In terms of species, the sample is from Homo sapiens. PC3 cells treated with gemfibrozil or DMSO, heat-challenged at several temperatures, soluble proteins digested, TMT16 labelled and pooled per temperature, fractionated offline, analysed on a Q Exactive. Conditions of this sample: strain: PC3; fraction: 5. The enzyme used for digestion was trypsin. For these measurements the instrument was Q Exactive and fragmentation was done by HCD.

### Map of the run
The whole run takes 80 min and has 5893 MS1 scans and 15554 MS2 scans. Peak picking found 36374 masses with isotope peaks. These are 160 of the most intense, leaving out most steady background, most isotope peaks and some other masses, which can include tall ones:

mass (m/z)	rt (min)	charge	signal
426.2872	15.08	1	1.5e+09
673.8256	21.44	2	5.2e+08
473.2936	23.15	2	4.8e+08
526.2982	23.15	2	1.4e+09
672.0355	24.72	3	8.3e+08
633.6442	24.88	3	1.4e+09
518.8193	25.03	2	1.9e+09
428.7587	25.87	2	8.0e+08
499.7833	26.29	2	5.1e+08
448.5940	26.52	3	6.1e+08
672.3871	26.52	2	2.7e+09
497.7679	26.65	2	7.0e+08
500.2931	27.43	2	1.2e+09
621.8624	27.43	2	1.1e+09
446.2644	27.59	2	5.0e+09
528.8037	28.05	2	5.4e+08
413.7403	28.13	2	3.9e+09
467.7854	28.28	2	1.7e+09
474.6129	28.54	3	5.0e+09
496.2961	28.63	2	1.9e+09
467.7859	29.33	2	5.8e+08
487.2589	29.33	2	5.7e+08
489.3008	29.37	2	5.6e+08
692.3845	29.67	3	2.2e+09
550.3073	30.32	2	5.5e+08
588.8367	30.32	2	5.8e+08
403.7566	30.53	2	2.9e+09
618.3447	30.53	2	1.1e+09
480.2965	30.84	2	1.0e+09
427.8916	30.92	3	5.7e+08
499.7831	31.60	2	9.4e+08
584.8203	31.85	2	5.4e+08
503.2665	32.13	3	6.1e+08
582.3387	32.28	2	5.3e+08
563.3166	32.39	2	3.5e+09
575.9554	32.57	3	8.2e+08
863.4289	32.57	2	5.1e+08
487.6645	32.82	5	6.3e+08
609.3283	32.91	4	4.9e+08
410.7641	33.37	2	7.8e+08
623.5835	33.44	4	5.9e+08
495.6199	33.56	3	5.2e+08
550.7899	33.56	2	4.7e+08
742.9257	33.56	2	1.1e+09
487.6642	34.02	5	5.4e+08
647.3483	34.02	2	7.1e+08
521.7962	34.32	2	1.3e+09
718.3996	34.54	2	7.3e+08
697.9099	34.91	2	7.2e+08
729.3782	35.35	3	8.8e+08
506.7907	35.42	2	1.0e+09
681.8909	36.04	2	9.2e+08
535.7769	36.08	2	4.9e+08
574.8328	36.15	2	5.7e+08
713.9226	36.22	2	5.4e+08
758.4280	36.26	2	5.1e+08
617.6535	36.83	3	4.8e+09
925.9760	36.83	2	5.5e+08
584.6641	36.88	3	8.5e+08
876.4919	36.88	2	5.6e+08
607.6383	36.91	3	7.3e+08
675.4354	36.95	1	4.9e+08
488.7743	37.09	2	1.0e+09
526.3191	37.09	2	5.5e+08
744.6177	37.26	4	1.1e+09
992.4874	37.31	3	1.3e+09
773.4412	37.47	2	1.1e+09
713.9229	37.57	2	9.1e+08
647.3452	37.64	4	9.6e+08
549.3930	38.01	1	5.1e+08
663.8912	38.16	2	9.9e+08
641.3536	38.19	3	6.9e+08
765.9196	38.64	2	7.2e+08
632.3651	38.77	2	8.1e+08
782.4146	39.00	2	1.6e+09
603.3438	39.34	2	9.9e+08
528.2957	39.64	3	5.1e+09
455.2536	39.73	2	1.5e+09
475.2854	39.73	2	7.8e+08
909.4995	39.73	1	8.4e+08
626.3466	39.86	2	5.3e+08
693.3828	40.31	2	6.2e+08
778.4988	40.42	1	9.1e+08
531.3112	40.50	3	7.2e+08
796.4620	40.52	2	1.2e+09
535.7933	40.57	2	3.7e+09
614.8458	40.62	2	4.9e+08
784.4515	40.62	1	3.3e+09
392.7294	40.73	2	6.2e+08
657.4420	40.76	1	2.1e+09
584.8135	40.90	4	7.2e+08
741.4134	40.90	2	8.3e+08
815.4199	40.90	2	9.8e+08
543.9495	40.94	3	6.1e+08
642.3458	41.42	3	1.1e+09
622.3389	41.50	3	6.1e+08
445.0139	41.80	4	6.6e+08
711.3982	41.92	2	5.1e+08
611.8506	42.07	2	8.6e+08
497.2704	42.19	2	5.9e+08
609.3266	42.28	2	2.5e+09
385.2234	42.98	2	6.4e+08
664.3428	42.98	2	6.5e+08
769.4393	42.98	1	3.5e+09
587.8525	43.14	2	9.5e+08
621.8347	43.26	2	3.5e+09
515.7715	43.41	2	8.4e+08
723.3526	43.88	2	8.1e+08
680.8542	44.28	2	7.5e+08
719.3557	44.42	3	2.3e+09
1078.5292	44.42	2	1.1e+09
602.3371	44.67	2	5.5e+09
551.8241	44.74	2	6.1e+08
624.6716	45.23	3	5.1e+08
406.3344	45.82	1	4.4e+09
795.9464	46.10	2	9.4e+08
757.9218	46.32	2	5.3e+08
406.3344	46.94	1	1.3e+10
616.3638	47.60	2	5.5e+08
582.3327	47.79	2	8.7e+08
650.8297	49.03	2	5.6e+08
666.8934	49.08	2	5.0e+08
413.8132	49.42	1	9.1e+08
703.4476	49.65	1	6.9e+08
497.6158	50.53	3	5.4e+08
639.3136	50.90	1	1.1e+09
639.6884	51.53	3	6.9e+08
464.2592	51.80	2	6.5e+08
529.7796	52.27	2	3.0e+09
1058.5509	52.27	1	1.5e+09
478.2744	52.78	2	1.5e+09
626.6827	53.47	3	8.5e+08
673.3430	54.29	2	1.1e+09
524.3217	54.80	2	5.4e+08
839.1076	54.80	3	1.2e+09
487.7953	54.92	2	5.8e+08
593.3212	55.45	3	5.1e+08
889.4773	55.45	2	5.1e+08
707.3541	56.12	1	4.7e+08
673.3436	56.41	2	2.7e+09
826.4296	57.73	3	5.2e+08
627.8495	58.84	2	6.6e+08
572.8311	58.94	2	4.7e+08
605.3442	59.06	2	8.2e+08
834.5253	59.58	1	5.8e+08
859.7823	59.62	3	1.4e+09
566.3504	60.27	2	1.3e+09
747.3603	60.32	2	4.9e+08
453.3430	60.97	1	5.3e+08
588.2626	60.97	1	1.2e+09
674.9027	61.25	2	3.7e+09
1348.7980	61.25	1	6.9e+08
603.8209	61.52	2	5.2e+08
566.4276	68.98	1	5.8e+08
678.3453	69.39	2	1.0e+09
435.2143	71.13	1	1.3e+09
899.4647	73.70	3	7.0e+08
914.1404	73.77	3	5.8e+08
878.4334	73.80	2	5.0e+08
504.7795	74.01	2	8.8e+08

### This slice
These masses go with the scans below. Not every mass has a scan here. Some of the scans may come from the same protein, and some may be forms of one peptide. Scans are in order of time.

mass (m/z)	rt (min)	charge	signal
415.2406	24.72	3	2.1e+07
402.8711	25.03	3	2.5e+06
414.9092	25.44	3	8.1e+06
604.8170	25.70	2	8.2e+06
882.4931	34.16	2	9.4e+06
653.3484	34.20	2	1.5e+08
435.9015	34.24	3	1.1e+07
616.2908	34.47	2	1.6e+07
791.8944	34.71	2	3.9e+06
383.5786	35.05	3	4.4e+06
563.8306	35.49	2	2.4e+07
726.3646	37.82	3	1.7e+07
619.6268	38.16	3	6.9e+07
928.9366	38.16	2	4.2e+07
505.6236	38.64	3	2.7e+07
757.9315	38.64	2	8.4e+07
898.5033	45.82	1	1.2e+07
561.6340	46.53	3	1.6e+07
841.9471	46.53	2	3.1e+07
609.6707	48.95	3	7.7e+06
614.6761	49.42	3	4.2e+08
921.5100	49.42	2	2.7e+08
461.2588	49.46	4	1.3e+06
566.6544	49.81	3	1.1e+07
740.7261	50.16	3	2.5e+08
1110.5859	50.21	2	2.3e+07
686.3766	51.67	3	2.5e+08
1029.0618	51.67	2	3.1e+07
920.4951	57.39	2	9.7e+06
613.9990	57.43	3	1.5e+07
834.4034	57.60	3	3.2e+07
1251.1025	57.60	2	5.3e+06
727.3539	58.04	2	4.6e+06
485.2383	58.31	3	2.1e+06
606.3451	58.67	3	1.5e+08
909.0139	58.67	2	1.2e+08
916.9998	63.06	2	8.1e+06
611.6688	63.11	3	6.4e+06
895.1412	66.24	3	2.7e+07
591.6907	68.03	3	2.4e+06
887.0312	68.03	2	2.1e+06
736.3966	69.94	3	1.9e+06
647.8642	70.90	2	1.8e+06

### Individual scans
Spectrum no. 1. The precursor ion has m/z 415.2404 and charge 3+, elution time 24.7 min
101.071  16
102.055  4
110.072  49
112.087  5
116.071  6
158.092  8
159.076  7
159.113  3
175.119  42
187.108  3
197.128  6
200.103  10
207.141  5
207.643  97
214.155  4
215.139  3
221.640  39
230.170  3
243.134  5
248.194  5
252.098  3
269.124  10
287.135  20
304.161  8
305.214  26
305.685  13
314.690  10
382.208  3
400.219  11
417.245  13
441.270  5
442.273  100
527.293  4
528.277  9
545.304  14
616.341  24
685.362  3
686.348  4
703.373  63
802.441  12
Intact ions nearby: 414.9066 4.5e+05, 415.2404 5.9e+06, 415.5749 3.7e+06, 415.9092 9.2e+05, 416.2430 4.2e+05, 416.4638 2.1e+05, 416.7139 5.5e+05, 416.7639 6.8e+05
Explained peaks:
ion	m/z
y1 +R	175.119
y2 +E	304.161
y3 +L	417.245
y4 +Q	545.304
y5 +A	616.341
y6 +S	703.373
y7 +V	802.441
b1 +[+304.2071]-H	442.273
b1^2	221.640
b3^2 +VS	314.690
y1-17	158.092
y2-17	287.135
y3-17	400.219
y4-18	527.293
y4-17	528.277
y6-18	685.362
y6-17	686.348
b3-18^2	305.685
int(SA)	159.076
int(VS-28)	159.113
int(VS)	187.108
int(AQ)	200.103
int(LE-28)	215.139
int(LE)	243.134
imm. Q	101.071
imm. E	102.055
imm. H	110.072
imm. R-17	112.087
tag ion	305.214
Candidate: [+304.2071]-HVSAQLER (prob. 99%)

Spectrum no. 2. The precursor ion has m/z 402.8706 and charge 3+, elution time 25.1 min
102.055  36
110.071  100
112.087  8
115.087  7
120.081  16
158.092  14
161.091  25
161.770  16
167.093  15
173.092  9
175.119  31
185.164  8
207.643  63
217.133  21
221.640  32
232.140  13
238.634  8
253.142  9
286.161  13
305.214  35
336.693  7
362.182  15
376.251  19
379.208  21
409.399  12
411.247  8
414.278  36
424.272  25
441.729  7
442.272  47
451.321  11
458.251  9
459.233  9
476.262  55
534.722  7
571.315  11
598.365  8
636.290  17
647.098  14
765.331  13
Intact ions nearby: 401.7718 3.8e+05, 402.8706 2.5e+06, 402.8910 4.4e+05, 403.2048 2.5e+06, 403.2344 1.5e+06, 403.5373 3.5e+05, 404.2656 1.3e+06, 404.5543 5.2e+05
Explained peaks:
ion	m/z
y1 +R	175.119
y2 +G	232.140
y3 +F	379.208
y4 +P	476.262
y4^2	238.634
y5 +C[+57.0215]	636.290
y6 +E	765.331
b1 +[+304.2071]-H	442.272
b1^2	221.640
b2 +E	571.315
b2^2	286.161
y1-17	158.092
y3-17	362.182
y4-18	458.251
y4-17	459.233
a1	414.278
imm. E	102.055
imm. H	110.071
imm. R-17	112.087
imm. F	120.081
tag ion	305.214
Candidate: [+304.2071]-HEC[+57.0215]PFGR (prob. 99%)

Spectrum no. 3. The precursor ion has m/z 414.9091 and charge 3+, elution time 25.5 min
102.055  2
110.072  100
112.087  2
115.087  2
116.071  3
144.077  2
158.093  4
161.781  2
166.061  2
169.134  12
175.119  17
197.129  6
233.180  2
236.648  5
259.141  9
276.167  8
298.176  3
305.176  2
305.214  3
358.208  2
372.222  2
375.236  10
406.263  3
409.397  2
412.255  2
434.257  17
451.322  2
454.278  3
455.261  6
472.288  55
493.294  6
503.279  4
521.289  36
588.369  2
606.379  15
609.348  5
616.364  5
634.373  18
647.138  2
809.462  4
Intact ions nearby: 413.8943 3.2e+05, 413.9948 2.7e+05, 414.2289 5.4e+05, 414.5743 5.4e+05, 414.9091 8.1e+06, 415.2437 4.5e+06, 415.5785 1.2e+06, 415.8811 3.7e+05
Explained peaks:
ion	m/z
y1 +R	175.119
y2 +T	276.167
y3 +V	375.236
y4 +P	472.288
y4^2	236.648
y5 +H	609.348
y5^2	305.176
y7 +SL	809.462
b1 +[+304.2071]-E	434.257
b2 +S	521.289
b3 +L	634.373
y1-17	158.093
y2-17	259.141
y3-17	358.208
y4-18	454.278
y4-17	455.261
b2-18	503.279
b3-18	616.364
a1	406.263
a2	493.294
a3	606.379
int(PV-28)	169.134
int(PV)	197.129
int(PVT)	298.176
imm. E	102.055
imm. H	110.072
imm. R-17	112.087
tag ion	305.214
Candidate: [+304.2071]-ESLHPVTR (prob. 99%)

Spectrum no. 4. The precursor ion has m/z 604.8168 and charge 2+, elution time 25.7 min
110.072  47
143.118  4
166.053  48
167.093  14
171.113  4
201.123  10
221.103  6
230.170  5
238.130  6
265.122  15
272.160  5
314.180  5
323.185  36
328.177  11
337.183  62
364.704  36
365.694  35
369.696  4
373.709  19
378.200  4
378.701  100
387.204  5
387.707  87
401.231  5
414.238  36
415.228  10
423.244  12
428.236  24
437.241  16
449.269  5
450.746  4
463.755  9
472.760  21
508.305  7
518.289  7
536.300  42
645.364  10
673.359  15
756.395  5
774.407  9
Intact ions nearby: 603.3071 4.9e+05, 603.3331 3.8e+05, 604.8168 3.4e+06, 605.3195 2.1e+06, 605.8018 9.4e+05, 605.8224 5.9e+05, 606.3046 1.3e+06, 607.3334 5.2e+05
Explained peaks:
ion	m/z
y1 +M[+15.9949]	166.053
y2 +V	265.122
b2 +[+304.2071]-SG	449.269
b3 +S	536.300
b4 +H	673.359
b4^2	337.183
b5 +T	774.407
b5^2	387.707
b6^2 +V	437.241
b7^2 +A	472.760
y2-64	201.123
y3-64	272.160
b3-18	518.289
b4-18^2	328.177
b5-18	756.395
b5-18^2	378.701
b6-18^2	428.236
b7-18^2	463.755
a3	508.305
a4	645.364
int(VA-28)	143.118
int(VA)	171.113
imm. H	110.072
Candidate: [+304.2071]-SGSHTVAVM[+15.9949] (prob. 99%)

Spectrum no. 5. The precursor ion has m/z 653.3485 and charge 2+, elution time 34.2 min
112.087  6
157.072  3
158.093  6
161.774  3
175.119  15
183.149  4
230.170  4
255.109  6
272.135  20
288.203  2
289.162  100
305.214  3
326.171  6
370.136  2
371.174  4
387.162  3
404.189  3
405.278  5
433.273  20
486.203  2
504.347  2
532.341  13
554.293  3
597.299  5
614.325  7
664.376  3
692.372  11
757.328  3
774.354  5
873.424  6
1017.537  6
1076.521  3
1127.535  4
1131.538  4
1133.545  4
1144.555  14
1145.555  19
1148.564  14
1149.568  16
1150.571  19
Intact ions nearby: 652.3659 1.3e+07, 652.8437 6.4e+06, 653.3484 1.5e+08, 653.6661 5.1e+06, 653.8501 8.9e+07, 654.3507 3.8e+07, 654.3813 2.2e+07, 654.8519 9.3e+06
Explained peaks:
ion	m/z
y1 +R	175.119
y2 +N	289.162
y3 +D	404.189
y5 +PL	614.325
y6 +C[+57.0215]	774.354
y7 +V	873.424
b1 +[+304.2071]-Q	433.273
b2 +V	532.341
b3 +C[+57.0215]	692.372
b6 +PLD	1017.537
y1-17	158.093
y2-17	272.135
y3-17	387.162
y5-17	597.299
y6-17	757.328
a1	405.278
a2	504.347
a3	664.376
int(PLD)	326.171
int(C[+57.0215]PL)	371.174
int(C[+57.0215]PLD)	486.203
imm. R-17	112.087
tag ion	305.214
Candidate: [+304.2071]-QVC[+57.0215]PLDNR (prob. 99%)

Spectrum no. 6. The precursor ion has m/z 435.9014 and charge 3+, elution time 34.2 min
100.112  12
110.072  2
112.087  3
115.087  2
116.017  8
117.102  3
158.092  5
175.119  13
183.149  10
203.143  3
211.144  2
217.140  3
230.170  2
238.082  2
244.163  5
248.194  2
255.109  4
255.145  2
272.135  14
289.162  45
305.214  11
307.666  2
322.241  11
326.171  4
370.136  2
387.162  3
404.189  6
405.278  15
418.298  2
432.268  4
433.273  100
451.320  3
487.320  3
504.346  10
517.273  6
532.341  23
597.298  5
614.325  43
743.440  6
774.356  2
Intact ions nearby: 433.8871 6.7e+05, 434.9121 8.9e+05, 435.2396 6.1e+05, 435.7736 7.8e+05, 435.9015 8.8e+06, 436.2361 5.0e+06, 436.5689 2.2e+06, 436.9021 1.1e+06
Same neutral mass as scan 5, in a different charge state and at about the same time. Shared peaks include that scan's b1, b2, y1, y2, y3, y5 and y6.
Explained peaks:
ion	m/z
y1 +R	175.119
y2 +N	289.162
y3 +D	404.189
y4 +L	517.273
y5 +P	614.325
y5^2	307.666
y6 +C[+57.0215]	774.356
b1 +[+304.2071]-Q	433.273
b2 +V	532.341
y1-17	158.092
y2-17	272.135
y3-17	387.162
y5-17	597.298
a1	405.278
a2	504.346
int(PL-28)	183.149
int(PL)	211.144
int(PLD)	326.171
imm. R-17	112.087
tag ion	305.214
Candidate: [+304.2071]-QVC[+57.0215]PLDNR (prob. 99%)

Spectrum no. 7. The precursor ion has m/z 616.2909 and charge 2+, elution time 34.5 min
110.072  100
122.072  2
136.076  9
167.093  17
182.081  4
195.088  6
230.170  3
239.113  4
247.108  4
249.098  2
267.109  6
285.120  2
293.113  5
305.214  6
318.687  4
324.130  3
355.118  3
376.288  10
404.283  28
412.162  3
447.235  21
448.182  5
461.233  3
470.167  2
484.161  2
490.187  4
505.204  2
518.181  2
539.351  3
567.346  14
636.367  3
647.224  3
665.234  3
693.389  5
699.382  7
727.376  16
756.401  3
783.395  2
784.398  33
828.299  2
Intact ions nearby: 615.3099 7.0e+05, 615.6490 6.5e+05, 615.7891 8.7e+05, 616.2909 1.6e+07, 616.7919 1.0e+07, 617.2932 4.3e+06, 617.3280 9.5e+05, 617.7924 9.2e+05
Explained peaks:
ion	m/z
y1 +Y	182.081
y3 +HE	448.182
y4 +G	505.204
y5 +C[+57.0215]	665.234
y6 +Y	828.299
b1 +[+304.2071]-V	404.283
b2 +Y	567.346
b3 +C[+57.0215]	727.376
b4 +G	784.398
b5^2 +H	461.233
y2-18	293.113
y5-18	647.224
a1	376.288
a2	539.351
a3	699.382
a4	756.401
int(GH-28)	167.093
int(GH)	195.088
int(HE-28)	239.113
int(HE-18)	249.098
int(HE)	267.109
int(GHE)	324.130
int(C[+57.0215]GH)	355.118
int(C[+57.0215]GHE)	484.161
int(YC[+57.0215]GH)	518.181
imm. H	110.072
imm. Y	136.076
tag ion	305.214
Candidate: [+304.2071]-VYC[+57.0215]GHEY (prob. 99%)

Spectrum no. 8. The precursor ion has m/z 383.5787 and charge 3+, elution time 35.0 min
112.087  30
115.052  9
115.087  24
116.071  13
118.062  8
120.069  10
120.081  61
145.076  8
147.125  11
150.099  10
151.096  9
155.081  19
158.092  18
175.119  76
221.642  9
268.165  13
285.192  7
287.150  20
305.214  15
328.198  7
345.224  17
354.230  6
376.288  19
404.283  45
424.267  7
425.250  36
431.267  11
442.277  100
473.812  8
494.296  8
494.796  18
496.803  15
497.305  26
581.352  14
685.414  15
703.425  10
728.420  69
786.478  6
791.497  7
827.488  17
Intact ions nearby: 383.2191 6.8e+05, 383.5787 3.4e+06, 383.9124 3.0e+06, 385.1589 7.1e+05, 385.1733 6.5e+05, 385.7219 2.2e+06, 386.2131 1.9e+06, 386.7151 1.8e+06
Explained peaks:
ion	m/z
y1 +R	175.119
y3 +GL	345.224
y4 +P	442.277
y4^2	221.642
b1 +[+304.2071]-V	404.283
b3^2 +FR	354.230
b5^2 +PG	431.267
y1-17	158.092
y3-17	328.198
y4-18	424.267
y4-17	425.250
y5-17	581.352
y6-17	728.420
a1	376.288
int(PG)	155.081
int(PGL)	268.165
imm. R-17	112.087
imm. F	120.081
tag ion	305.214
Candidate: [+304.2071]-VFRPGLR (prob. 99%)

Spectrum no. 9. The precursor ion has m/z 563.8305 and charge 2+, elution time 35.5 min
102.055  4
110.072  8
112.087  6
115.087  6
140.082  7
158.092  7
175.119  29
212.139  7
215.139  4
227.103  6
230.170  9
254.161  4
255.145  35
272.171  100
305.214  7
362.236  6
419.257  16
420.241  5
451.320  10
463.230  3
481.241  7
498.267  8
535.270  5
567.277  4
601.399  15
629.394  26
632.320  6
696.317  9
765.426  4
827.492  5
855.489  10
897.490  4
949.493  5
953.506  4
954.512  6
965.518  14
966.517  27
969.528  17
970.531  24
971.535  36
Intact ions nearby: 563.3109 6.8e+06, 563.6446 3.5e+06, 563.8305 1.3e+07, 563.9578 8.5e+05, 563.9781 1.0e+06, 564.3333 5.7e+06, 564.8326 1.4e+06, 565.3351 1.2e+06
Explained peaks:
ion	m/z
y1 +R	175.119
y2 +P	272.171
y4 +PE	498.267
y7 +GPL	765.426
b1 +[+304.2071]-G	362.236
b2 +G	419.257
b4 +PL	629.394
b6 +PE	855.489
y1-17	158.092
y2-18	254.161
y2-17	255.145
y4-17	481.241
a4	601.399
a6	827.492
int(PE)	227.103
imm. E	102.055
imm. R-17	112.087
tag ion	305.214
Candidate: [+304.2071]-GGPLPEPR (prob. 98%)

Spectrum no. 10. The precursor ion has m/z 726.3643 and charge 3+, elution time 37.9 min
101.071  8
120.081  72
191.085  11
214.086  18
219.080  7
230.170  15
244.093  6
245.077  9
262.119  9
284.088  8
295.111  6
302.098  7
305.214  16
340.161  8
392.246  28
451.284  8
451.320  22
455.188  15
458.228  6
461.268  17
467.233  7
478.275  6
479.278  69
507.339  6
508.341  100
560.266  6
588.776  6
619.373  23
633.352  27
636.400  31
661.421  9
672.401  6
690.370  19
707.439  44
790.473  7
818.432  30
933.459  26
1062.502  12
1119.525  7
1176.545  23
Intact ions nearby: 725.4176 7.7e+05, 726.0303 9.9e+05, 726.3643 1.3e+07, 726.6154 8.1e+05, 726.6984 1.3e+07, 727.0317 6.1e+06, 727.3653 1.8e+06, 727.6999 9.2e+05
Explained peaks:
ion	m/z
y1 +K[+304.2071]	451.320
y2 +G	508.341
y3 +Q	636.400
y4 +A	707.439
b1 +[+304.2071]-S	392.246
b2 +S	479.278
b4 +PG	633.352
b5 +G	690.370
b6 +Q	818.432
b7 +D	933.459
b8 +E	1062.502
b9 +G	1119.525
b10 +G	1176.545
y3-17	619.373
y5-64	790.473
b2-18	461.268
a2	451.284
int(M[+15.9949]A-28)	191.085
int(M[+15.9949]A)	219.080
int(QD)	244.093
int(DE)	245.077
int(GGF)	262.119
int(DEG-18)	284.088
int(FM[+15.9949])	295.111
int(DEG)	302.098
int(PGGQ)	340.161
int(PGGQD)	455.188
imm. Q	101.071
imm. F	120.081
tag ion	305.214
Candidate: [+304.2071]-SSPGGQDEGGFM[+15.9949]AQGK[+304.2071] (prob. 99%)

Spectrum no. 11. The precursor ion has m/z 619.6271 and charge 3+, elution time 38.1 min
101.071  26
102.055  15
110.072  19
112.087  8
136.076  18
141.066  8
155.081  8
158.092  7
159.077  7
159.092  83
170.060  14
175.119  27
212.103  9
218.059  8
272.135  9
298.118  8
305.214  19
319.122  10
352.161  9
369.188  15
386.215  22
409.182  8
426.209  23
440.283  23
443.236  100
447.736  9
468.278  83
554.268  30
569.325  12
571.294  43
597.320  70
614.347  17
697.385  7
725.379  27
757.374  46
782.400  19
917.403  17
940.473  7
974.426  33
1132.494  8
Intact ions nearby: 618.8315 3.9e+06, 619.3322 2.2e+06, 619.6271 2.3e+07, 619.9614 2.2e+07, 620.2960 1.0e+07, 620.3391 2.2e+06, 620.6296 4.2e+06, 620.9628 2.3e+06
Explained peaks:
ion	m/z
y1 +R	175.119
y3 +PN	386.215
y4 +G	443.236
y5 +Q	571.294
y6 +W	757.374
y7 +C[+57.0215]	917.403
y8 +G	974.426
y10 +GT	1132.494
b1 +[+304.2071]-Y	468.278
b2 +E	597.320
b3 +Q	725.379
b4 +G	782.400
b6 +TG	940.473
y1-17	158.092
y2-17	272.135
y3-17	369.188
y4-17	426.209
y5-17	554.268
a1	440.283
a2	569.325
a3	697.385
int(GT-18)	141.066
int(GP)	155.081
int(GT)	159.077
int(PN)	212.103
int(GC[+57.0215])	218.059
imm. Q	101.071
imm. E	102.055
imm. R-17	112.087
imm. Y	136.076
imm. W	159.092
tag ion	305.214
Candidate: [+304.2071]-YEQGTGC[+57.0215]WQGPNR (prob. 99%)

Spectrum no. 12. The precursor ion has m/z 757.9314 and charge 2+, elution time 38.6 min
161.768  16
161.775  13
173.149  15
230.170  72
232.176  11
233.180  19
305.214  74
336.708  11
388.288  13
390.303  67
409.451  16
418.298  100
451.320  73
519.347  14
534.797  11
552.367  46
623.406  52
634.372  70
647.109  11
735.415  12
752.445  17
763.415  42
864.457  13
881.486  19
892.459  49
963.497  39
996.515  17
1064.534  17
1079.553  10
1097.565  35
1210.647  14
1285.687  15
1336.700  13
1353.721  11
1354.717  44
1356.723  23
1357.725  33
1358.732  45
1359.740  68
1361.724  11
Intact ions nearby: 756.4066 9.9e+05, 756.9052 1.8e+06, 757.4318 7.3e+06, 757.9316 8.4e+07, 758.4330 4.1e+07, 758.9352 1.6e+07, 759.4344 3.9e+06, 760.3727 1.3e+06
Explained peaks:
ion	m/z
y1 +K[+304.2071]	451.320
y2 +T	552.367
y3 +A	623.406
y4 +E	752.445
y5 +E	881.486
y6 +D	996.515
y7 +T	1097.565
b1 +[+304.2071]-I	418.298
b2 +T	519.347
b3 +D	634.372
b4 +E	763.415
b5 +E	892.459
b6 +A	963.497
b7 +T	1064.534
y4-17	735.415
y5-17	864.457
y7-18	1079.553
a1	390.303
tag ion	305.214
Candidate: [+304.2071]-ITDEEATK[+304.2071] (prob. 99%)

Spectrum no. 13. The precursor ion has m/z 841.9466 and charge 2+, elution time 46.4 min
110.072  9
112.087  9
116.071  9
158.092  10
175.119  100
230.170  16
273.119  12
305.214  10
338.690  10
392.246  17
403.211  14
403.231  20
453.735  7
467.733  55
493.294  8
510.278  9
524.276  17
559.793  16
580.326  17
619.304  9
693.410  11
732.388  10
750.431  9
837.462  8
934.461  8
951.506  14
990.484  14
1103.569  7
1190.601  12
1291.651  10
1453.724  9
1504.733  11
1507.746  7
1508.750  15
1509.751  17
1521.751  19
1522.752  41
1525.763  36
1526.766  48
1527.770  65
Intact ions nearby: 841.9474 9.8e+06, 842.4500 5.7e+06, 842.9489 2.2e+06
Explained peaks:
ion	m/z
y1 +R	175.119
y3 +LD	403.231
y5 +SE	619.304
y6 +L	732.388
y9 +GSN	990.484
y10 +L	1103.569
y11 +S	1190.601
y12 +T	1291.651
b1 +[+304.2071]-S	392.246
b2 +T	493.294
b3 +S	580.326
b4 +L	693.410
b5 +G	750.431
b6 +S	837.462
b7 +N	951.506
y1-17	158.092
y2-17	273.119
imm. R-17	112.087
tag ion	305.214
Candidate: [+304.2071]-STSLGSNLSELDR (prob. 99%)

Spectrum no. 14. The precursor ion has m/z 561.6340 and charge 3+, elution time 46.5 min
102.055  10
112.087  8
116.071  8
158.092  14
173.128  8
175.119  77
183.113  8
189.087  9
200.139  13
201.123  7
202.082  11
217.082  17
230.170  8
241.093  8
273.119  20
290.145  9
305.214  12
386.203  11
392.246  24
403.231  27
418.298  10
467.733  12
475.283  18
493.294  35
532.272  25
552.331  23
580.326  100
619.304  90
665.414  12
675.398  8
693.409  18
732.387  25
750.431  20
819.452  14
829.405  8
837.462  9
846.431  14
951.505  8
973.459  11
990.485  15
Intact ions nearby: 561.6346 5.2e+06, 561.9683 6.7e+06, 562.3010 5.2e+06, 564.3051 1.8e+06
The same neutral mass as scan 13, in a different charge state and at about the same time. Shared peaks include that scan's b5, b6, b7, y1, y3, y5, y6 and y9.
Explained peaks:
ion	m/z
y1 +R	175.119
y2 +D	290.145
y3 +L	403.231
y4 +E	532.272
y5 +S	619.304
y6 +L	732.387
y7 +N	846.431
y9 +GS	990.485
b1 +[+304.2071]-S	392.246
b2 +T	493.294
b3 +S	580.326
b4 +L	693.409
b5 +G	750.431
b6 +S	837.462
b7 +N	951.505
y1-17	158.092
y2-17	273.119
y3-17	386.203
y7-17	829.405
y9-17	973.459
b2-18	475.283
b4-18	675.398
b6-18	819.452
a3	552.331
a4	665.414
int(SL-28)	173.128
int(SL-18)	183.113
int(TS)	189.087
int(SL)	201.123
int(SN)	202.082
int(SE)	217.082
imm. E	102.055
imm. R-17	112.087
tag ion	305.214
Candidate: [+304.2071]-STSLGSNLSELDR (prob. 99%)

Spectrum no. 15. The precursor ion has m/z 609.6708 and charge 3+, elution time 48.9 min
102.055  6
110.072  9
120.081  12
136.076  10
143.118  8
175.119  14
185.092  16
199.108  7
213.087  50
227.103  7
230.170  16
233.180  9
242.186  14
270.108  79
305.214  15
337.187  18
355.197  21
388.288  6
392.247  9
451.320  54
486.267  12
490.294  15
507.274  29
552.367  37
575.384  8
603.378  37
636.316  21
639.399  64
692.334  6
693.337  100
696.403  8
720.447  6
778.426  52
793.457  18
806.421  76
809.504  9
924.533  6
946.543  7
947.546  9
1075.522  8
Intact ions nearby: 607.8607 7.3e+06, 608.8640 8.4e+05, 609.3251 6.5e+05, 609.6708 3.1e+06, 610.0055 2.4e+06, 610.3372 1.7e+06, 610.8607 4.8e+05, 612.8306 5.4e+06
Explained peaks:
ion	m/z
y1 +K[+304.2071]	451.320
y2 +T	552.367
y3 +S	639.399
y5 +GL	809.504
y6 +D	924.533
b1 +[+304.2071]-S	392.247
b2 +D	507.274
b3 +E	636.316
b4 +G	693.337
b5 +L	806.421
b8 +PDG	1075.522
a5	778.426
int(PD-28)	185.092
int(PD)	213.087
int(PDG)	270.108
imm. E	102.055
tag ion	305.214
Candidate: [+304.2071]-SDEGLPDGLSTK[+304.2071] (prob. 99%)

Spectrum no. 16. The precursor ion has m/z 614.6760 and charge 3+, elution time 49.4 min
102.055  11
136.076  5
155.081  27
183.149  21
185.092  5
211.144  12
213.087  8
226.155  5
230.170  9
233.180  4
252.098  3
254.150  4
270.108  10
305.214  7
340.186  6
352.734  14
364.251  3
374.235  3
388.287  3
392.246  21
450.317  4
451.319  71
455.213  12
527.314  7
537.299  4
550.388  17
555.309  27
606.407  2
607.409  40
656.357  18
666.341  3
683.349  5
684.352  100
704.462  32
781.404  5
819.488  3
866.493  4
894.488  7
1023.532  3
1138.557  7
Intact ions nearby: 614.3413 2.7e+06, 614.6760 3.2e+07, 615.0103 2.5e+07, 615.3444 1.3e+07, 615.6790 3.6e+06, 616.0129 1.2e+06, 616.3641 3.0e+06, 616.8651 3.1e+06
Explained peaks:
ion	m/z
y1 +K[+304.2071]	451.319
y2 +V	550.388
y3 +G	607.409
y4 +P	704.462
y4^2	352.734
y5 +D	819.488
b1 +[+304.2071]-S	392.246
b2 +Y	555.309
b3 +E	684.352
b4 +P	781.404
b5 +L	894.488
b6 +E	1023.532
b7 +D	1138.557
b2-18	537.299
b3-18	666.341
a1	364.251
a2	527.314
a3	656.357
a5	866.493
int(PG)	155.081
int(PL-28)	183.149
int(DP-28)	185.092
int(PL)	211.144
int(DP)	213.087
int(PGV)	254.150
int(DPG)	270.108
int(EPL)	340.186
int(PLED)	455.213
imm. E	102.055
imm. Y	136.076
tag ion	305.214
Candidate: [+304.2071]-SYEPLEDPGVK[+304.2071] (prob. 99%)

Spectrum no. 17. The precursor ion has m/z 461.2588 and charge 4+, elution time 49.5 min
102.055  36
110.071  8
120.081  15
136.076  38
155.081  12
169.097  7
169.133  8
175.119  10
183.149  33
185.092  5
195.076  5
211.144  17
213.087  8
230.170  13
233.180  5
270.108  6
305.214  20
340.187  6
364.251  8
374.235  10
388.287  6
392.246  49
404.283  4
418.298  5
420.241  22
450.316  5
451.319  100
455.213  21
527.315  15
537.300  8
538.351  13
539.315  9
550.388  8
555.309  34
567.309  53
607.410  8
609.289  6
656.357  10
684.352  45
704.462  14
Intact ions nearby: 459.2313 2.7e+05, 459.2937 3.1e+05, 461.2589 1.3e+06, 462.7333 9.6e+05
Same neutral mass as scan 16, at another charge and at about the same time. Recurring here: that scan's b1, b2, b3, y1, y2, y3 and y4.
Explained peaks:
ion	m/z
y1 +K[+304.2071]	451.319
y2 +V	550.388
y3 +G	607.410
y4 +P	704.462
b1 +[+304.2071]-S	392.246
b2 +Y	555.309
b3 +E	684.352
b2-18	537.300
a1	364.251
a2	527.315
a3	656.357
int(PG)	155.081
int(PL-28)	183.149
int(DP-28)	185.092
int(PL)	211.144
int(DP)	213.087
int(DPG)	270.108
int(EPL)	340.187
int(PLED)	455.213
int(PLEDPG)	609.289
imm. E	102.055
imm. Y	136.076
tag ion	305.214
Candidate: [+304.2071]-SYEPLEDPGVK[+304.2071] (prob. 99%)

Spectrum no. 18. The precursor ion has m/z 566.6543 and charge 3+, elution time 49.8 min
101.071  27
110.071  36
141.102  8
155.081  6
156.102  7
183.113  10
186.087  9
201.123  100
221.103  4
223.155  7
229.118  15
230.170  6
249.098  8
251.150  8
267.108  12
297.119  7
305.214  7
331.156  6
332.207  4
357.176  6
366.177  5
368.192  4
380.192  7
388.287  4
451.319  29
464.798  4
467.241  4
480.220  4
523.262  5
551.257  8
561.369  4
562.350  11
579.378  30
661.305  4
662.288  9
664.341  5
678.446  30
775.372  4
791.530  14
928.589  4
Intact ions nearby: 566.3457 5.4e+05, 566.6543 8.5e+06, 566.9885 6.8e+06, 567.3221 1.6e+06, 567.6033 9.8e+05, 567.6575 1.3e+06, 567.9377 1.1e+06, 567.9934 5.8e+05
Explained peaks:
ion	m/z
y1 +K[+304.2071]	451.319
y2 +Q	579.378
y3 +V	678.446
y4 +L	791.530
y5 +H	928.589
y5^2	464.798
b2 +DL	229.118
b3 +Q	357.176
y2-18	561.369
y2-17	562.350
a2	201.123
int(AN)	186.087
int(HL-28)	223.155
int(EH-18)	249.098
int(HL)	251.150
int(EH)	267.108
int(VEH)	366.177
int(EHL)	380.192
int(NVEH)	480.220
imm. Q	101.071
imm. H	110.071
tag ion	305.214
Candidate: DLQANVEHLVQK[+304.2071] (prob. 99%)

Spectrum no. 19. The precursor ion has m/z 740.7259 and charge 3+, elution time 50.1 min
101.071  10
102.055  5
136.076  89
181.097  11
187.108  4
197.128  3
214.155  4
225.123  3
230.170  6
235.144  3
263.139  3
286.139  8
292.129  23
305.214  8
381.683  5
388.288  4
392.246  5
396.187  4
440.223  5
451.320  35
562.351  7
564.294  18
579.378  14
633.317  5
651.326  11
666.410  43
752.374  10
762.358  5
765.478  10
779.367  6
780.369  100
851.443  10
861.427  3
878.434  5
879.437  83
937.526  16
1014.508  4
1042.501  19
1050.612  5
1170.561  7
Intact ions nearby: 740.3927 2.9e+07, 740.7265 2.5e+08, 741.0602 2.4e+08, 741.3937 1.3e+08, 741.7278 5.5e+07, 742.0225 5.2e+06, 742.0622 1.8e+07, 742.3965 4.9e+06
Explained peaks:
ion	m/z
y1 +K[+304.2071]	451.320
y2 +Q	579.378
y3 +S	666.410
y4 +V	765.478
y6 +GD	937.526
y7 +L	1050.612
b1 +[+304.2071]-S	392.246
b3 +GD	564.294
b4 +S	651.326
b5 +E	780.369
b6 +V	879.437
b7 +Y	1042.501
b8 +Q	1170.561
y2-17	562.351
b4-18	633.317
b5-18	762.358
b6-18	861.427
a5	752.374
a6	851.443
a7	1014.508
int(VS)	187.108
int(VY-28)	235.144
int(VY)	263.139
int(LGD)	286.139
int(YQ)	292.129
imm. Q	101.071
imm. E	102.055
imm. Y	136.076
tag ion	305.214
Candidate: [+304.2071]-SGDSEVYQLGDVSQK[+304.2071] (prob. 99%)

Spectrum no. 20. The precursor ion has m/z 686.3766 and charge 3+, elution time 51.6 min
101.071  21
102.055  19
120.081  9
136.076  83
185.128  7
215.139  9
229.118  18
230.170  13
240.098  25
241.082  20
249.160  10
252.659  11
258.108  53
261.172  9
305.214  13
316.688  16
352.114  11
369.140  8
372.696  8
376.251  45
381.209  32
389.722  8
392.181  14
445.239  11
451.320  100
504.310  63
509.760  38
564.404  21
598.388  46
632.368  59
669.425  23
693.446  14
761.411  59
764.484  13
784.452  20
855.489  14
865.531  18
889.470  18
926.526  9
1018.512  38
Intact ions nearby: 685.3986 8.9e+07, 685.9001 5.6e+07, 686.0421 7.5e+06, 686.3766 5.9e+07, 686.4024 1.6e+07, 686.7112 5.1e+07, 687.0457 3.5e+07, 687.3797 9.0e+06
Explained peaks:
ion	m/z
y1 +K[+304.2071]	451.320
y2 +F	598.388
y3 +A	669.425
y4 +D	784.452
y5 +A	855.489
y6 +A	926.526
b1 +[+304.2071]-A	376.251
b2 +Q	504.310
b3 +Q	632.368
b4 +E	761.411
b5 +Q	889.470
b6 +E	1018.512
int(LA)	185.128
int(QE-18)	240.098
int(QE)	258.108
imm. Q	101.071
imm. E	102.055
imm. F	120.081
tag ion	305.214
Candidate: [+304.2071]-AQQEQELAADAFK[+304.2071] (prob. 99%)

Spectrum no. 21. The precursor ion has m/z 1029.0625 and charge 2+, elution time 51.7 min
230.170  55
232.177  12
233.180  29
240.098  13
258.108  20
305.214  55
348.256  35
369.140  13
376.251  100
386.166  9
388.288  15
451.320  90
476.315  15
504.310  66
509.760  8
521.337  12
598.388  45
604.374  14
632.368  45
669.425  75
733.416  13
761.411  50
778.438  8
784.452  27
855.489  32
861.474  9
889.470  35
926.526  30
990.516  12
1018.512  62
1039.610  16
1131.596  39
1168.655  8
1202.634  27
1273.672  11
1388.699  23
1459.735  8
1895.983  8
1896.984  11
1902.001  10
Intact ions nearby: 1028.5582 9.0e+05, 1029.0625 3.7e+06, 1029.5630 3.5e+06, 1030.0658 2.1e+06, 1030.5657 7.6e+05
Same neutral mass as scan 20, at another charge and at about the same time. The peaks in common include scan 20's b5, b6, y1, y2, y3, y4, y5 and y6.
Explained peaks:
ion	m/z
y1 +K[+304.2071]	451.320
y2 +F	598.388
y3 +A	669.425
y4 +D	784.452
y5 +A	855.489
y6 +A	926.526
y7 +L	1039.610
y8 +E	1168.655
b1 +[+304.2071]-A	376.251
b2 +Q	504.310
b3 +Q	632.368
b4 +E	761.411
b5 +Q	889.470
b6 +E	1018.512
b7 +L	1131.596
b8 +A	1202.634
b9 +A	1273.672
b10 +D	1388.699
b11 +A	1459.735
a1	348.256
a2	476.315
a3	604.374
a4	733.416
a5	861.474
a6	990.516
int(QE-18)	240.098
int(QE)	258.108
int(QQE)	386.166
tag ion	305.214
Candidate: [+304.2071]-AQQEQELAADAFK[+304.2071] (prob. 99%)

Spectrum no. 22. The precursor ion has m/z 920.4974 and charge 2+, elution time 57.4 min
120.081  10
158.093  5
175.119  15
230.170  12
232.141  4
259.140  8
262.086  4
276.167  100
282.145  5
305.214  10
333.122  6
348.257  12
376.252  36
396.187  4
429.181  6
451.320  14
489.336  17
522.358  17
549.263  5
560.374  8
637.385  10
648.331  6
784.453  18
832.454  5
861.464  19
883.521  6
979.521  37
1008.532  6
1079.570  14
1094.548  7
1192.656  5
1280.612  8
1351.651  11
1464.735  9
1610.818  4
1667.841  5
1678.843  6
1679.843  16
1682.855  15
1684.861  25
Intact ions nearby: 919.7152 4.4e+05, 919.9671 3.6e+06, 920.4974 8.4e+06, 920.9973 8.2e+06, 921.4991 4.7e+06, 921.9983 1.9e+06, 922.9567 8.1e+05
Explained peaks:
ion	m/z
y1 +R	175.119
y2 +T	276.167
y5 +ASD	549.263
y6 +V	648.331
y8 +AI	832.454
y9 +F	979.521
y10 +D	1094.548
y12 +GE	1280.612
y13 +A	1351.651
y14 +I	1464.735
b1 +[+304.2071]-A	376.252
b2 +I	489.336
b3 +A	560.374
b6 +GED	861.464
b7 +F	1008.532
b8 +A	1079.570
b9 +I	1192.656
y1-17	158.093
y2-17	259.140
a1	348.257
imm. F	120.081
tag ion	305.214
Candidate: [+304.2071]-AIAGEDFAIVASDTR (prob. 90%)

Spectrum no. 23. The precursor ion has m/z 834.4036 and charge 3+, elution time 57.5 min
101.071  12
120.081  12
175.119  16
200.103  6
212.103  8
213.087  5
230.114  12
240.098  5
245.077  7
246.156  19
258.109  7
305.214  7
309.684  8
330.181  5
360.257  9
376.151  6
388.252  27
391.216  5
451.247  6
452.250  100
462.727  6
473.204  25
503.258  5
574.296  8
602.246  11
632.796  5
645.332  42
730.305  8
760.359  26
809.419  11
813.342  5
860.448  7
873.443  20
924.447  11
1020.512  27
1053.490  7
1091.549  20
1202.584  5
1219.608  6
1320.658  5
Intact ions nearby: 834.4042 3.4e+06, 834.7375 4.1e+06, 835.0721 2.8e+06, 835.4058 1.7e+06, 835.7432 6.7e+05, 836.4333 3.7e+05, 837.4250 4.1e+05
Explained peaks:
ion	m/z
y1 +R	175.119
y2 +A	246.156
y4 +QE	503.258
y5 +A	574.296
y6 +A	645.332
y7 +D	760.359
y8 +I	873.443
y9 +F	1020.512
y10 +A	1091.549
y11 +Q	1219.608
y12 +T	1320.658
b1 +[+304.2071]-M[+15.9949]	452.250
b4 +PPY	809.419
b5 +D	924.447
b6 +E	1053.490
y11-17	1202.584
b5-64	860.448
int(QA)	200.103
int(QT-18)	212.103
int(QT)	230.114
int(EQ-18)	240.098
int(DE)	245.077
int(EQ)	258.109
int(PYD)	376.151
int(PPYD)	473.204
int(PPYDE)	602.246
int(PPYDEQ)	730.305
imm. Q	101.071
imm. F	120.081
tag ion	305.214
Candidate: [+304.2071]-M[+15.9949]PPYDEQTQAFIDAAQEAR (prob. 99%)

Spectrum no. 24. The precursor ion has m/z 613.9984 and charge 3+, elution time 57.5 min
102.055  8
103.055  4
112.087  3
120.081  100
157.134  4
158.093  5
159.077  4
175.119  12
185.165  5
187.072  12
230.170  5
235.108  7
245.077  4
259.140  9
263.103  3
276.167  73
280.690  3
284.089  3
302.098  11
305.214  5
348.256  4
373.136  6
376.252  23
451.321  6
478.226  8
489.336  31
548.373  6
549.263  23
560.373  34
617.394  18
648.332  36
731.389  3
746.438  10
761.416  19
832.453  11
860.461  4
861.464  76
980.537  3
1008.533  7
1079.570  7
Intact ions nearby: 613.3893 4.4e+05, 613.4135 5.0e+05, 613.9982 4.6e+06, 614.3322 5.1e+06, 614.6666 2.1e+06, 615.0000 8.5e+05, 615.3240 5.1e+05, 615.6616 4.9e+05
The same neutral mass as scan 22, at another charge and at about the same time. Shared peaks include scan 22's b6, b7, b8, y1, y2, y5, y6 and y8.
Explained peaks:
ion	m/z
y1 +R	175.119
y2 +T	276.167
y4 +SD	478.226
y5 +A	549.263
y6 +V	648.332
y7 +I	761.416
y8 +A	832.453
b1 +[+304.2071]-A	376.252
b2 +I	489.336
b3 +A	560.373
b4 +G	617.394
b5 +E	746.438
b6 +D	861.464
b7 +F	1008.533
b8 +A	1079.570
y1-17	158.093
y2-17	259.140
a1	348.256
a7	980.537
int(AS)	159.077
int(GE)	187.072
int(DF-28)	235.108
int(ED)	245.077
int(DF)	263.103
int(GED-18)	284.089
int(GED)	302.098
int(AGED)	373.136
imm. E	102.055
imm. R-17	112.087
imm. F	120.081
tag ion	305.214
Candidate: [+304.2071]-AIAGEDFAIVASDTR (prob. 99%)

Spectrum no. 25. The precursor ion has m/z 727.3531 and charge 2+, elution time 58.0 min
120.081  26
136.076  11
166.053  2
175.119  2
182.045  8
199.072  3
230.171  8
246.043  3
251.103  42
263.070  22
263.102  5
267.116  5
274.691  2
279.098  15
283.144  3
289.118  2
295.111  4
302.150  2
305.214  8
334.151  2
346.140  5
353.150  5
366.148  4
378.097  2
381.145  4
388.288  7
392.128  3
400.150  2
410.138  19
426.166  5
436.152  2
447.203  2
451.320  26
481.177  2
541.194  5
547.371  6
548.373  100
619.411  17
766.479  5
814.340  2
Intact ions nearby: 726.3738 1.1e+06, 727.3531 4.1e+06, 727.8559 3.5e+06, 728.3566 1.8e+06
Explained peaks:
ion	m/z
y1 +K[+304.2071]	451.320
y2 +P	548.373
y3 +A	619.411
y4 +F	766.479
b2 +DY	279.098
b3 +F	426.166
b4 +D	541.194
a2	251.103
int(DM[+15.9949])	263.070
int(FD)	263.102
int(M[+15.9949]F-28)	267.116
int(M[+15.9949]F)	295.111
int(M[+15.9949]FA)	366.148
int(FDM[+15.9949])	410.138
int(DM[+15.9949]FA)	481.177
imm. F	120.081
imm. Y	136.076
tag ion	305.214
Candidate: DYFDM[+15.9949]FAPK[+304.2071] (prob. 99%)

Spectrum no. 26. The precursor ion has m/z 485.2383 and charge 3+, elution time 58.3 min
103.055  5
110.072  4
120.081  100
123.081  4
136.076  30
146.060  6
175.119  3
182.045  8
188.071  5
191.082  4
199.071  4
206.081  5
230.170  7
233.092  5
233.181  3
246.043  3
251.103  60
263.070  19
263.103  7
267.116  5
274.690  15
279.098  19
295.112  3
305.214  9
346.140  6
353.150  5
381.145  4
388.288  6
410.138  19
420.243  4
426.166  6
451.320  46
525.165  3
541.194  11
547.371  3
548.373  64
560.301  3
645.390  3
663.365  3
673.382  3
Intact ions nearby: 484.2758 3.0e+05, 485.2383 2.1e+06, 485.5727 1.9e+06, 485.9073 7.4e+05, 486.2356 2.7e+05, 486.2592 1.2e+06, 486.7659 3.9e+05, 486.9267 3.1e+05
Same neutral mass as scan 25, in a different charge state and at about the same time. Shared peaks include that scan's b2, b3, b4, y1 and y2.
Explained peaks:
ion	m/z
y1 +K[+304.2071]	451.320
y2 +P	548.373
y2^2	274.690
b2 +DY	279.098
b3 +F	426.166
b4 +D	541.194
a2	251.103
int(DM[+15.9949])	263.070
int(FD)	263.103
int(M[+15.9949]F-28)	267.116
int(M[+15.9949]F)	295.112
int(FDM[+15.9949])	410.138
imm. F	120.081
imm. Y	136.076
tag ion	305.214
Candidate: DYFDM[+15.9949]FAPK[+304.2071] (prob. 98%)

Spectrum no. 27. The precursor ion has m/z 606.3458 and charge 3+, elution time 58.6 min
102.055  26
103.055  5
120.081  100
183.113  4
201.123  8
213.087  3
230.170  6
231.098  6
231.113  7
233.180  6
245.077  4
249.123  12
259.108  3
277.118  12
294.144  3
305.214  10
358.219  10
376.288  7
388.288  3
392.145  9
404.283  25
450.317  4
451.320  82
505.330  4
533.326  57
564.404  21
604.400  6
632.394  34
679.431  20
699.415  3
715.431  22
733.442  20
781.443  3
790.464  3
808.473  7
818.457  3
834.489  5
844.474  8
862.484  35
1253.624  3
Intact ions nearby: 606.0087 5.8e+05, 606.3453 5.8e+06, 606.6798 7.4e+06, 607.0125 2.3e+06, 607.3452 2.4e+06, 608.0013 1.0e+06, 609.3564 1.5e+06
Explained peaks:
ion	m/z
y1 +K[+304.2071]	451.320
y2 +I	564.404
y3 +D	679.431
y4 +E	808.473
b1 +[+304.2071]-V	404.283
b2 +E	533.326
b3 +V	632.394
b4 +T	733.442
b5 +E	862.484
b8 +FED	1253.624
y4-18	790.464
b4-18	715.431
b5-18	844.474
a1	376.288
a2	505.330
a3	604.400
a5	834.489
int(VT-18)	183.113
int(VT)	201.123
int(TE-18)	213.087
int(TE)	231.098
int(ED)	245.077
int(EF-28)	249.123
int(EF-18)	259.108
int(EF)	277.118
int(FED)	392.145
imm. E	102.055
imm. F	120.081
tag ion	305.214
Candidate: [+304.2071]-VEVTEFEDIK[+304.2071] (prob. 99%)

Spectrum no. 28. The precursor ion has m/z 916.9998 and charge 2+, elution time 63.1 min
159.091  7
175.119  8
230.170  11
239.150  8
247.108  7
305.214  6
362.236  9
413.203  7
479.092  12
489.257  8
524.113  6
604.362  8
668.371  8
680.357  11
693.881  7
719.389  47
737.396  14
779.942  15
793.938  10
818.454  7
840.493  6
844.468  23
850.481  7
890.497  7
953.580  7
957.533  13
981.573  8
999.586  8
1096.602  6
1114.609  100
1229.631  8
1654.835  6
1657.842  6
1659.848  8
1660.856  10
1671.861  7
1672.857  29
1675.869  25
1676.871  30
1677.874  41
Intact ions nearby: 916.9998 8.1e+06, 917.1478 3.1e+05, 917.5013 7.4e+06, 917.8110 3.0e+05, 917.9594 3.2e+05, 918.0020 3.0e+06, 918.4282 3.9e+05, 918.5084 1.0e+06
Explained peaks:
ion	m/z
y10	1114.609
y11 +D	1229.631
b1 +[+304.2071]-G	362.236
b3 +LE	604.362
b4 +D	719.389
b5 +V	818.454
b10^2	693.881
b11^2 +S	737.396
b12^2 +L	793.938
b13^2 +L	850.481
y10-18	1096.602
b6-17	957.533
int(PSVE)	413.203
tag ion	305.214
Candidate: [+304.2071]-GLEDVRPSVESLLD (prob. 99%)

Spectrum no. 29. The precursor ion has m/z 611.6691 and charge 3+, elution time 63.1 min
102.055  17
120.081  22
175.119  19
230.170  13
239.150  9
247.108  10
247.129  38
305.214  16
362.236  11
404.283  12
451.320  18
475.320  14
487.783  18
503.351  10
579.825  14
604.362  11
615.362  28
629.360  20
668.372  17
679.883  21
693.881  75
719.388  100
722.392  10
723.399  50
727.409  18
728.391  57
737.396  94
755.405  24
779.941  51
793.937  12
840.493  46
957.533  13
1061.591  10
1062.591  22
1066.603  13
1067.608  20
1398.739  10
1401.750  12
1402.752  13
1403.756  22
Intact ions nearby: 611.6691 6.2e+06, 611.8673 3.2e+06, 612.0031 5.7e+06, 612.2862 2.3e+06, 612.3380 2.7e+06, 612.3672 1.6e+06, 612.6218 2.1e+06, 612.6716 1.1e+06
The same neutral mass as scan 28, at another charge and at about the same time. Shared peaks include scan 28's b1, b3, b4, b10^2, b11^2 and b12^2.
Explained peaks:
ion	m/z
y2 +LD	247.129
b1 +[+304.2071]-G	362.236
b2 +L	475.320
b3 +E	604.362
b4 +D	719.388
b6^2 +VR	487.783
b8^2 +PS	579.825
b9^2 +V	629.360
b10^2 +E	693.881
b11^2 +S	737.396
b12^2 +L	793.937
b6-17	957.533
b11-18^2	728.391
imm. E	102.055
tag ion	305.214
Candidate: [+304.2071]-GLEDVRPSVESLLD (prob. 99%)

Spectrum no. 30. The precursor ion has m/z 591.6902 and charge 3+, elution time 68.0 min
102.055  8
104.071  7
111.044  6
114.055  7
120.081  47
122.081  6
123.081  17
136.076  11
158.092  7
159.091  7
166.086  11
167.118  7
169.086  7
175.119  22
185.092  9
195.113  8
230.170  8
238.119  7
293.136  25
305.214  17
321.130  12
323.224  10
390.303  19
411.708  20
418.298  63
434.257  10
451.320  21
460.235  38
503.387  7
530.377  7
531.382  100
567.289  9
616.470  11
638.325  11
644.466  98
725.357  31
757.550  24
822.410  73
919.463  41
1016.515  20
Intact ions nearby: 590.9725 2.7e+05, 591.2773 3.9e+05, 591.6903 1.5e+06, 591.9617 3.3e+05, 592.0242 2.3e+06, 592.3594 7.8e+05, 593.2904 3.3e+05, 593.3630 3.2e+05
Explained peaks:
ion	m/z
y1 +R	175.119
y5	567.289
y6 +A	638.325
y7 +S	725.357
y8 +P	822.410
y8^2	411.708
y9 +P	919.463
y9^2	460.235
y10 +P	1016.515
b1 +[+304.2071]-L	418.298
b2 +L	531.382
b3 +L	644.466
b4 +L	757.550
y1-17	158.092
a1	390.303
a2	503.387
a3	616.470
int(PP-28)	167.118
int(PS)	185.092
int(PP)	195.113
imm. F	120.081
tag ion	305.214
Candidate: [+304.2071]-LLLLPPPSASSAFR (prob. 99%)

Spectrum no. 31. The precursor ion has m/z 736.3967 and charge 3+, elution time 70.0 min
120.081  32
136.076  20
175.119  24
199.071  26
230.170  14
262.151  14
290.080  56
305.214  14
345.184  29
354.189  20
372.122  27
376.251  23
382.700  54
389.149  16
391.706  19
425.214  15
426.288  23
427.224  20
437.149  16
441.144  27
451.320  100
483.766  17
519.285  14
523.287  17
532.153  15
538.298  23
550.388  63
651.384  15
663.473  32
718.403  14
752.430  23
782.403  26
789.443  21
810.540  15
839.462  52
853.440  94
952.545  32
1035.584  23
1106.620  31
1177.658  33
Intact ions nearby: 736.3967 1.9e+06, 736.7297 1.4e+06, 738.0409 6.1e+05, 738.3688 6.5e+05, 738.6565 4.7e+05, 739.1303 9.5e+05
Explained peaks:
ion	m/z
y1 +R	175.119
y2 +S	262.151
y3 +Y	425.214
y4 +L	538.298
y5 +I	651.384
y6 +T	752.430
y7 +S	839.462
y8 +L	952.545
b1 +[+304.2071]-A	376.251
b2 +M[+15.9949]	523.287
b5 +TTG	782.403
b6 +A	853.440
y9-64	1035.584
y10-64	1106.620
y11-64	1177.658
b5-64	718.403
b6-64	789.443
imm. Y	136.076
tag ion	305.214
Candidate: [+304.2071]-AM[+15.9949]TTGAIAAM[+15.9949]LSTILYSR (prob. 99%)

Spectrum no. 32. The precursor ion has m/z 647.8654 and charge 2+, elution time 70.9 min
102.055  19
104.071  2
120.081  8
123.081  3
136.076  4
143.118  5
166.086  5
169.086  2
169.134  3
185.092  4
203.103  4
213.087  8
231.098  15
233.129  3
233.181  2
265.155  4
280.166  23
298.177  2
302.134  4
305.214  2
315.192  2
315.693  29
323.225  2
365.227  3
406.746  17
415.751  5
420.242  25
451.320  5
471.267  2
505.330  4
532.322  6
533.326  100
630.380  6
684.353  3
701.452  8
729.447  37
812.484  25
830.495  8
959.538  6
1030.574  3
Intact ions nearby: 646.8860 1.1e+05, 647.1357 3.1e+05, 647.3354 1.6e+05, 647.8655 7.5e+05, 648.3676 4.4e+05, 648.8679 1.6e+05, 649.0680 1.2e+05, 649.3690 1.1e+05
Explained peaks:
ion	m/z
y1 +F	166.086
y2 +V	265.155
b1 +[+304.2071]-D	420.242
b2 +L	533.326
b3 +P	630.380
b4 +V	729.447
b5 +T	830.495
b6 +E	959.538
b7 +A	1030.574
b5-18	812.484
a2	505.330
a4	701.452
int(TE-28)	203.103
int(TE-18)	213.087
int(TE)	231.098
int(PVT-18)	280.166
int(PVT)	298.177
int(TEA)	302.134
imm. E	102.055
imm. F	120.081
tag ion	305.214
Candidate: [+304.2071]-DLPVTEAVF (prob. 99%)

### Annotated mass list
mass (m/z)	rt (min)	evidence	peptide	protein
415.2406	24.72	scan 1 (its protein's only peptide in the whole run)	[+304.2071]-HVSAQLER	CTNND1 (rests on one peptide)
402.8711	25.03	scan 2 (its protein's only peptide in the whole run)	[+304.2071]-HEC[+57.0215]PFGR	ELMO1 (or a close relative) (rests on one peptide)
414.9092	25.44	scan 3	[+304.2071]-ESLHPVTR	RNF214
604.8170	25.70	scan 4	[+304.2071]-SGSHTVAVM[+15.9949]	PFKM
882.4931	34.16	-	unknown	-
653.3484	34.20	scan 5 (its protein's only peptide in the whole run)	[+304.2071]-QVC[+57.0215]PLDNR	RBX1 (rests on one peptide)
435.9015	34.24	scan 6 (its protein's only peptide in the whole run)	[+304.2071]-QVC[+57.0215]PLDNR	RBX1 (rests on one peptide)
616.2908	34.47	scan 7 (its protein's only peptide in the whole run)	[+304.2071]-VYC[+57.0215]GHEY	HAGH (rests on one peptide)
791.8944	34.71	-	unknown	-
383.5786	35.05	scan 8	[+304.2071]-VFRPGLR	SSBP1
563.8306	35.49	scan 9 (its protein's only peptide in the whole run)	[+304.2071]-GGPLPEPR	CSTF2 (rests on one peptide)
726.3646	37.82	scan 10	[+304.2071]-SSPGGQDEGGFM[+15.9949]AQGK[+304.2071]	PXN
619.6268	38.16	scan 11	[+304.2071]-YEQGTGC[+57.0215]WQGPNR	PRKCSH
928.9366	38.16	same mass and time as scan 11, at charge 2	[+304.2071]-YEQGTGC[+57.0215]WQGPNR	PRKCSH
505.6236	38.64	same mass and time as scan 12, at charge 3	[+304.2071]-ITDEEATK[+304.2071]	PFKM
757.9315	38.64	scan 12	[+304.2071]-ITDEEATK[+304.2071]	PFKM
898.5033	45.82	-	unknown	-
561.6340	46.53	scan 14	[+304.2071]-STSLGSNLSELDR	PXN
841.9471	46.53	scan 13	[+304.2071]-STSLGSNLSELDR	PXN
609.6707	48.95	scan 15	[+304.2071]-SDEGLPDGLSTK[+304.2071]	RNF214
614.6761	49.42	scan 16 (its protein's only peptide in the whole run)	[+304.2071]-SYEPLEDPGVK[+304.2071]	TALDO1 (rests on one peptide)
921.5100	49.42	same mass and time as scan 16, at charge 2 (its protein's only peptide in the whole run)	[+304.2071]-SYEPLEDPGVK[+304.2071]	TALDO1 (rests on one peptide)
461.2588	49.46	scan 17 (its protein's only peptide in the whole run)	[+304.2071]-SYEPLEDPGVK[+304.2071]	TALDO1 (rests on one peptide)
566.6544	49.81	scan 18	DLQANVEHLVQK[+304.2071]	PFKM
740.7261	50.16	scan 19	[+304.2071]-SGDSEVYQLGDVSQK[+304.2071]	SSBP1
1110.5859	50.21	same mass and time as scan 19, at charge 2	[+304.2071]-SGDSEVYQLGDVSQK[+304.2071]	SSBP1
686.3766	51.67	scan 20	[+304.2071]-AQQEQELAADAFK[+304.2071]	PRKCSH
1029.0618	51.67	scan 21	[+304.2071]-AQQEQELAADAFK[+304.2071]	PRKCSH
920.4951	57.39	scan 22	[+304.2071]-AIAGEDFAIVASDTR	PSMB1
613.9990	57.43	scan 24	[+304.2071]-AIAGEDFAIVASDTR	PSMB1
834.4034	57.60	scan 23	[+304.2071]-M[+15.9949]PPYDEQTQAFIDAAQEAR	PRKCSH
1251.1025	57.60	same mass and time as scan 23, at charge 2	[+304.2071]-M[+15.9949]PPYDEQTQAFIDAAQEAR	PRKCSH
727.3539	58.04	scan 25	DYFDM[+15.9949]FAPK[+304.2071]	PXN
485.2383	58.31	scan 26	DYFDM[+15.9949]FAPK[+304.2071]	PXN
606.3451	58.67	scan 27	[+304.2071]-VEVTEFEDIK[+304.2071]	SET (or a close relative)
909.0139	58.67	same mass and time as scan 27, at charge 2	[+304.2071]-VEVTEFEDIK[+304.2071]	SET (or a close relative)
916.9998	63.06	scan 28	[+304.2071]-GLEDVRPSVESLLD	PXN
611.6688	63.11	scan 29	[+304.2071]-GLEDVRPSVESLLD	PXN
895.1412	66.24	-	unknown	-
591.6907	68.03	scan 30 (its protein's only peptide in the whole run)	[+304.2071]-LLLLPPPSASSAFR	PRPSAP1 (rests on one peptide)
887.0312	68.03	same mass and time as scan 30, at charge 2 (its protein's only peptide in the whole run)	[+304.2071]-LLLLPPPSASSAFR	PRPSAP1 (rests on one peptide)
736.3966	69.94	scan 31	[+304.2071]-AM[+15.9949]TTGAIAAM[+15.9949]LSTILYSR	PSMB1
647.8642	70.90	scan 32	[+304.2071]-DLPVTEAVF	LRPPRC

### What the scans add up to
- Scans 3 and 15: 2 peptides of RING finger protein 214 (RNF214, Q8ND24). These scans cover residues 27-38 and 126-133 of its 703 residues.
- Scans 4, 12 and 18: 3 peptides of ATP-dependent 6-phosphofructokinase, muscle type (PFKM, P08237). These scans cover residues 145-152, 398-406 and 604-615 of its 780 residues.
- Scans 8 and 19: 2 peptides of Single-stranded DNA-binding protein, mitochondrial (SSBP1, Q04837). These scans cover residues 67-81 and 89-95 of its 148 residues.
- Scans 10, 13, 14, 25, 26, 28 and 29: 4 peptides of Paxillin (PXN, P49023). These scans cover residues 135-147, 209-222, 302-317 and 467-475 of its 591 residues.
- Scans 11, 20, 21 and 23: 3 peptides of Glucosidase 2 subunit beta (PRKCSH, P14314). These scans cover residues 207-219, 356-374 and 465-477 of its 528 residues.
- Scans 22, 24 and 31: 2 peptides of Proteasome subunit beta type-1 (PSMB1, P20618). These scans cover residues 42-56 and 110-127 of its 241 residues.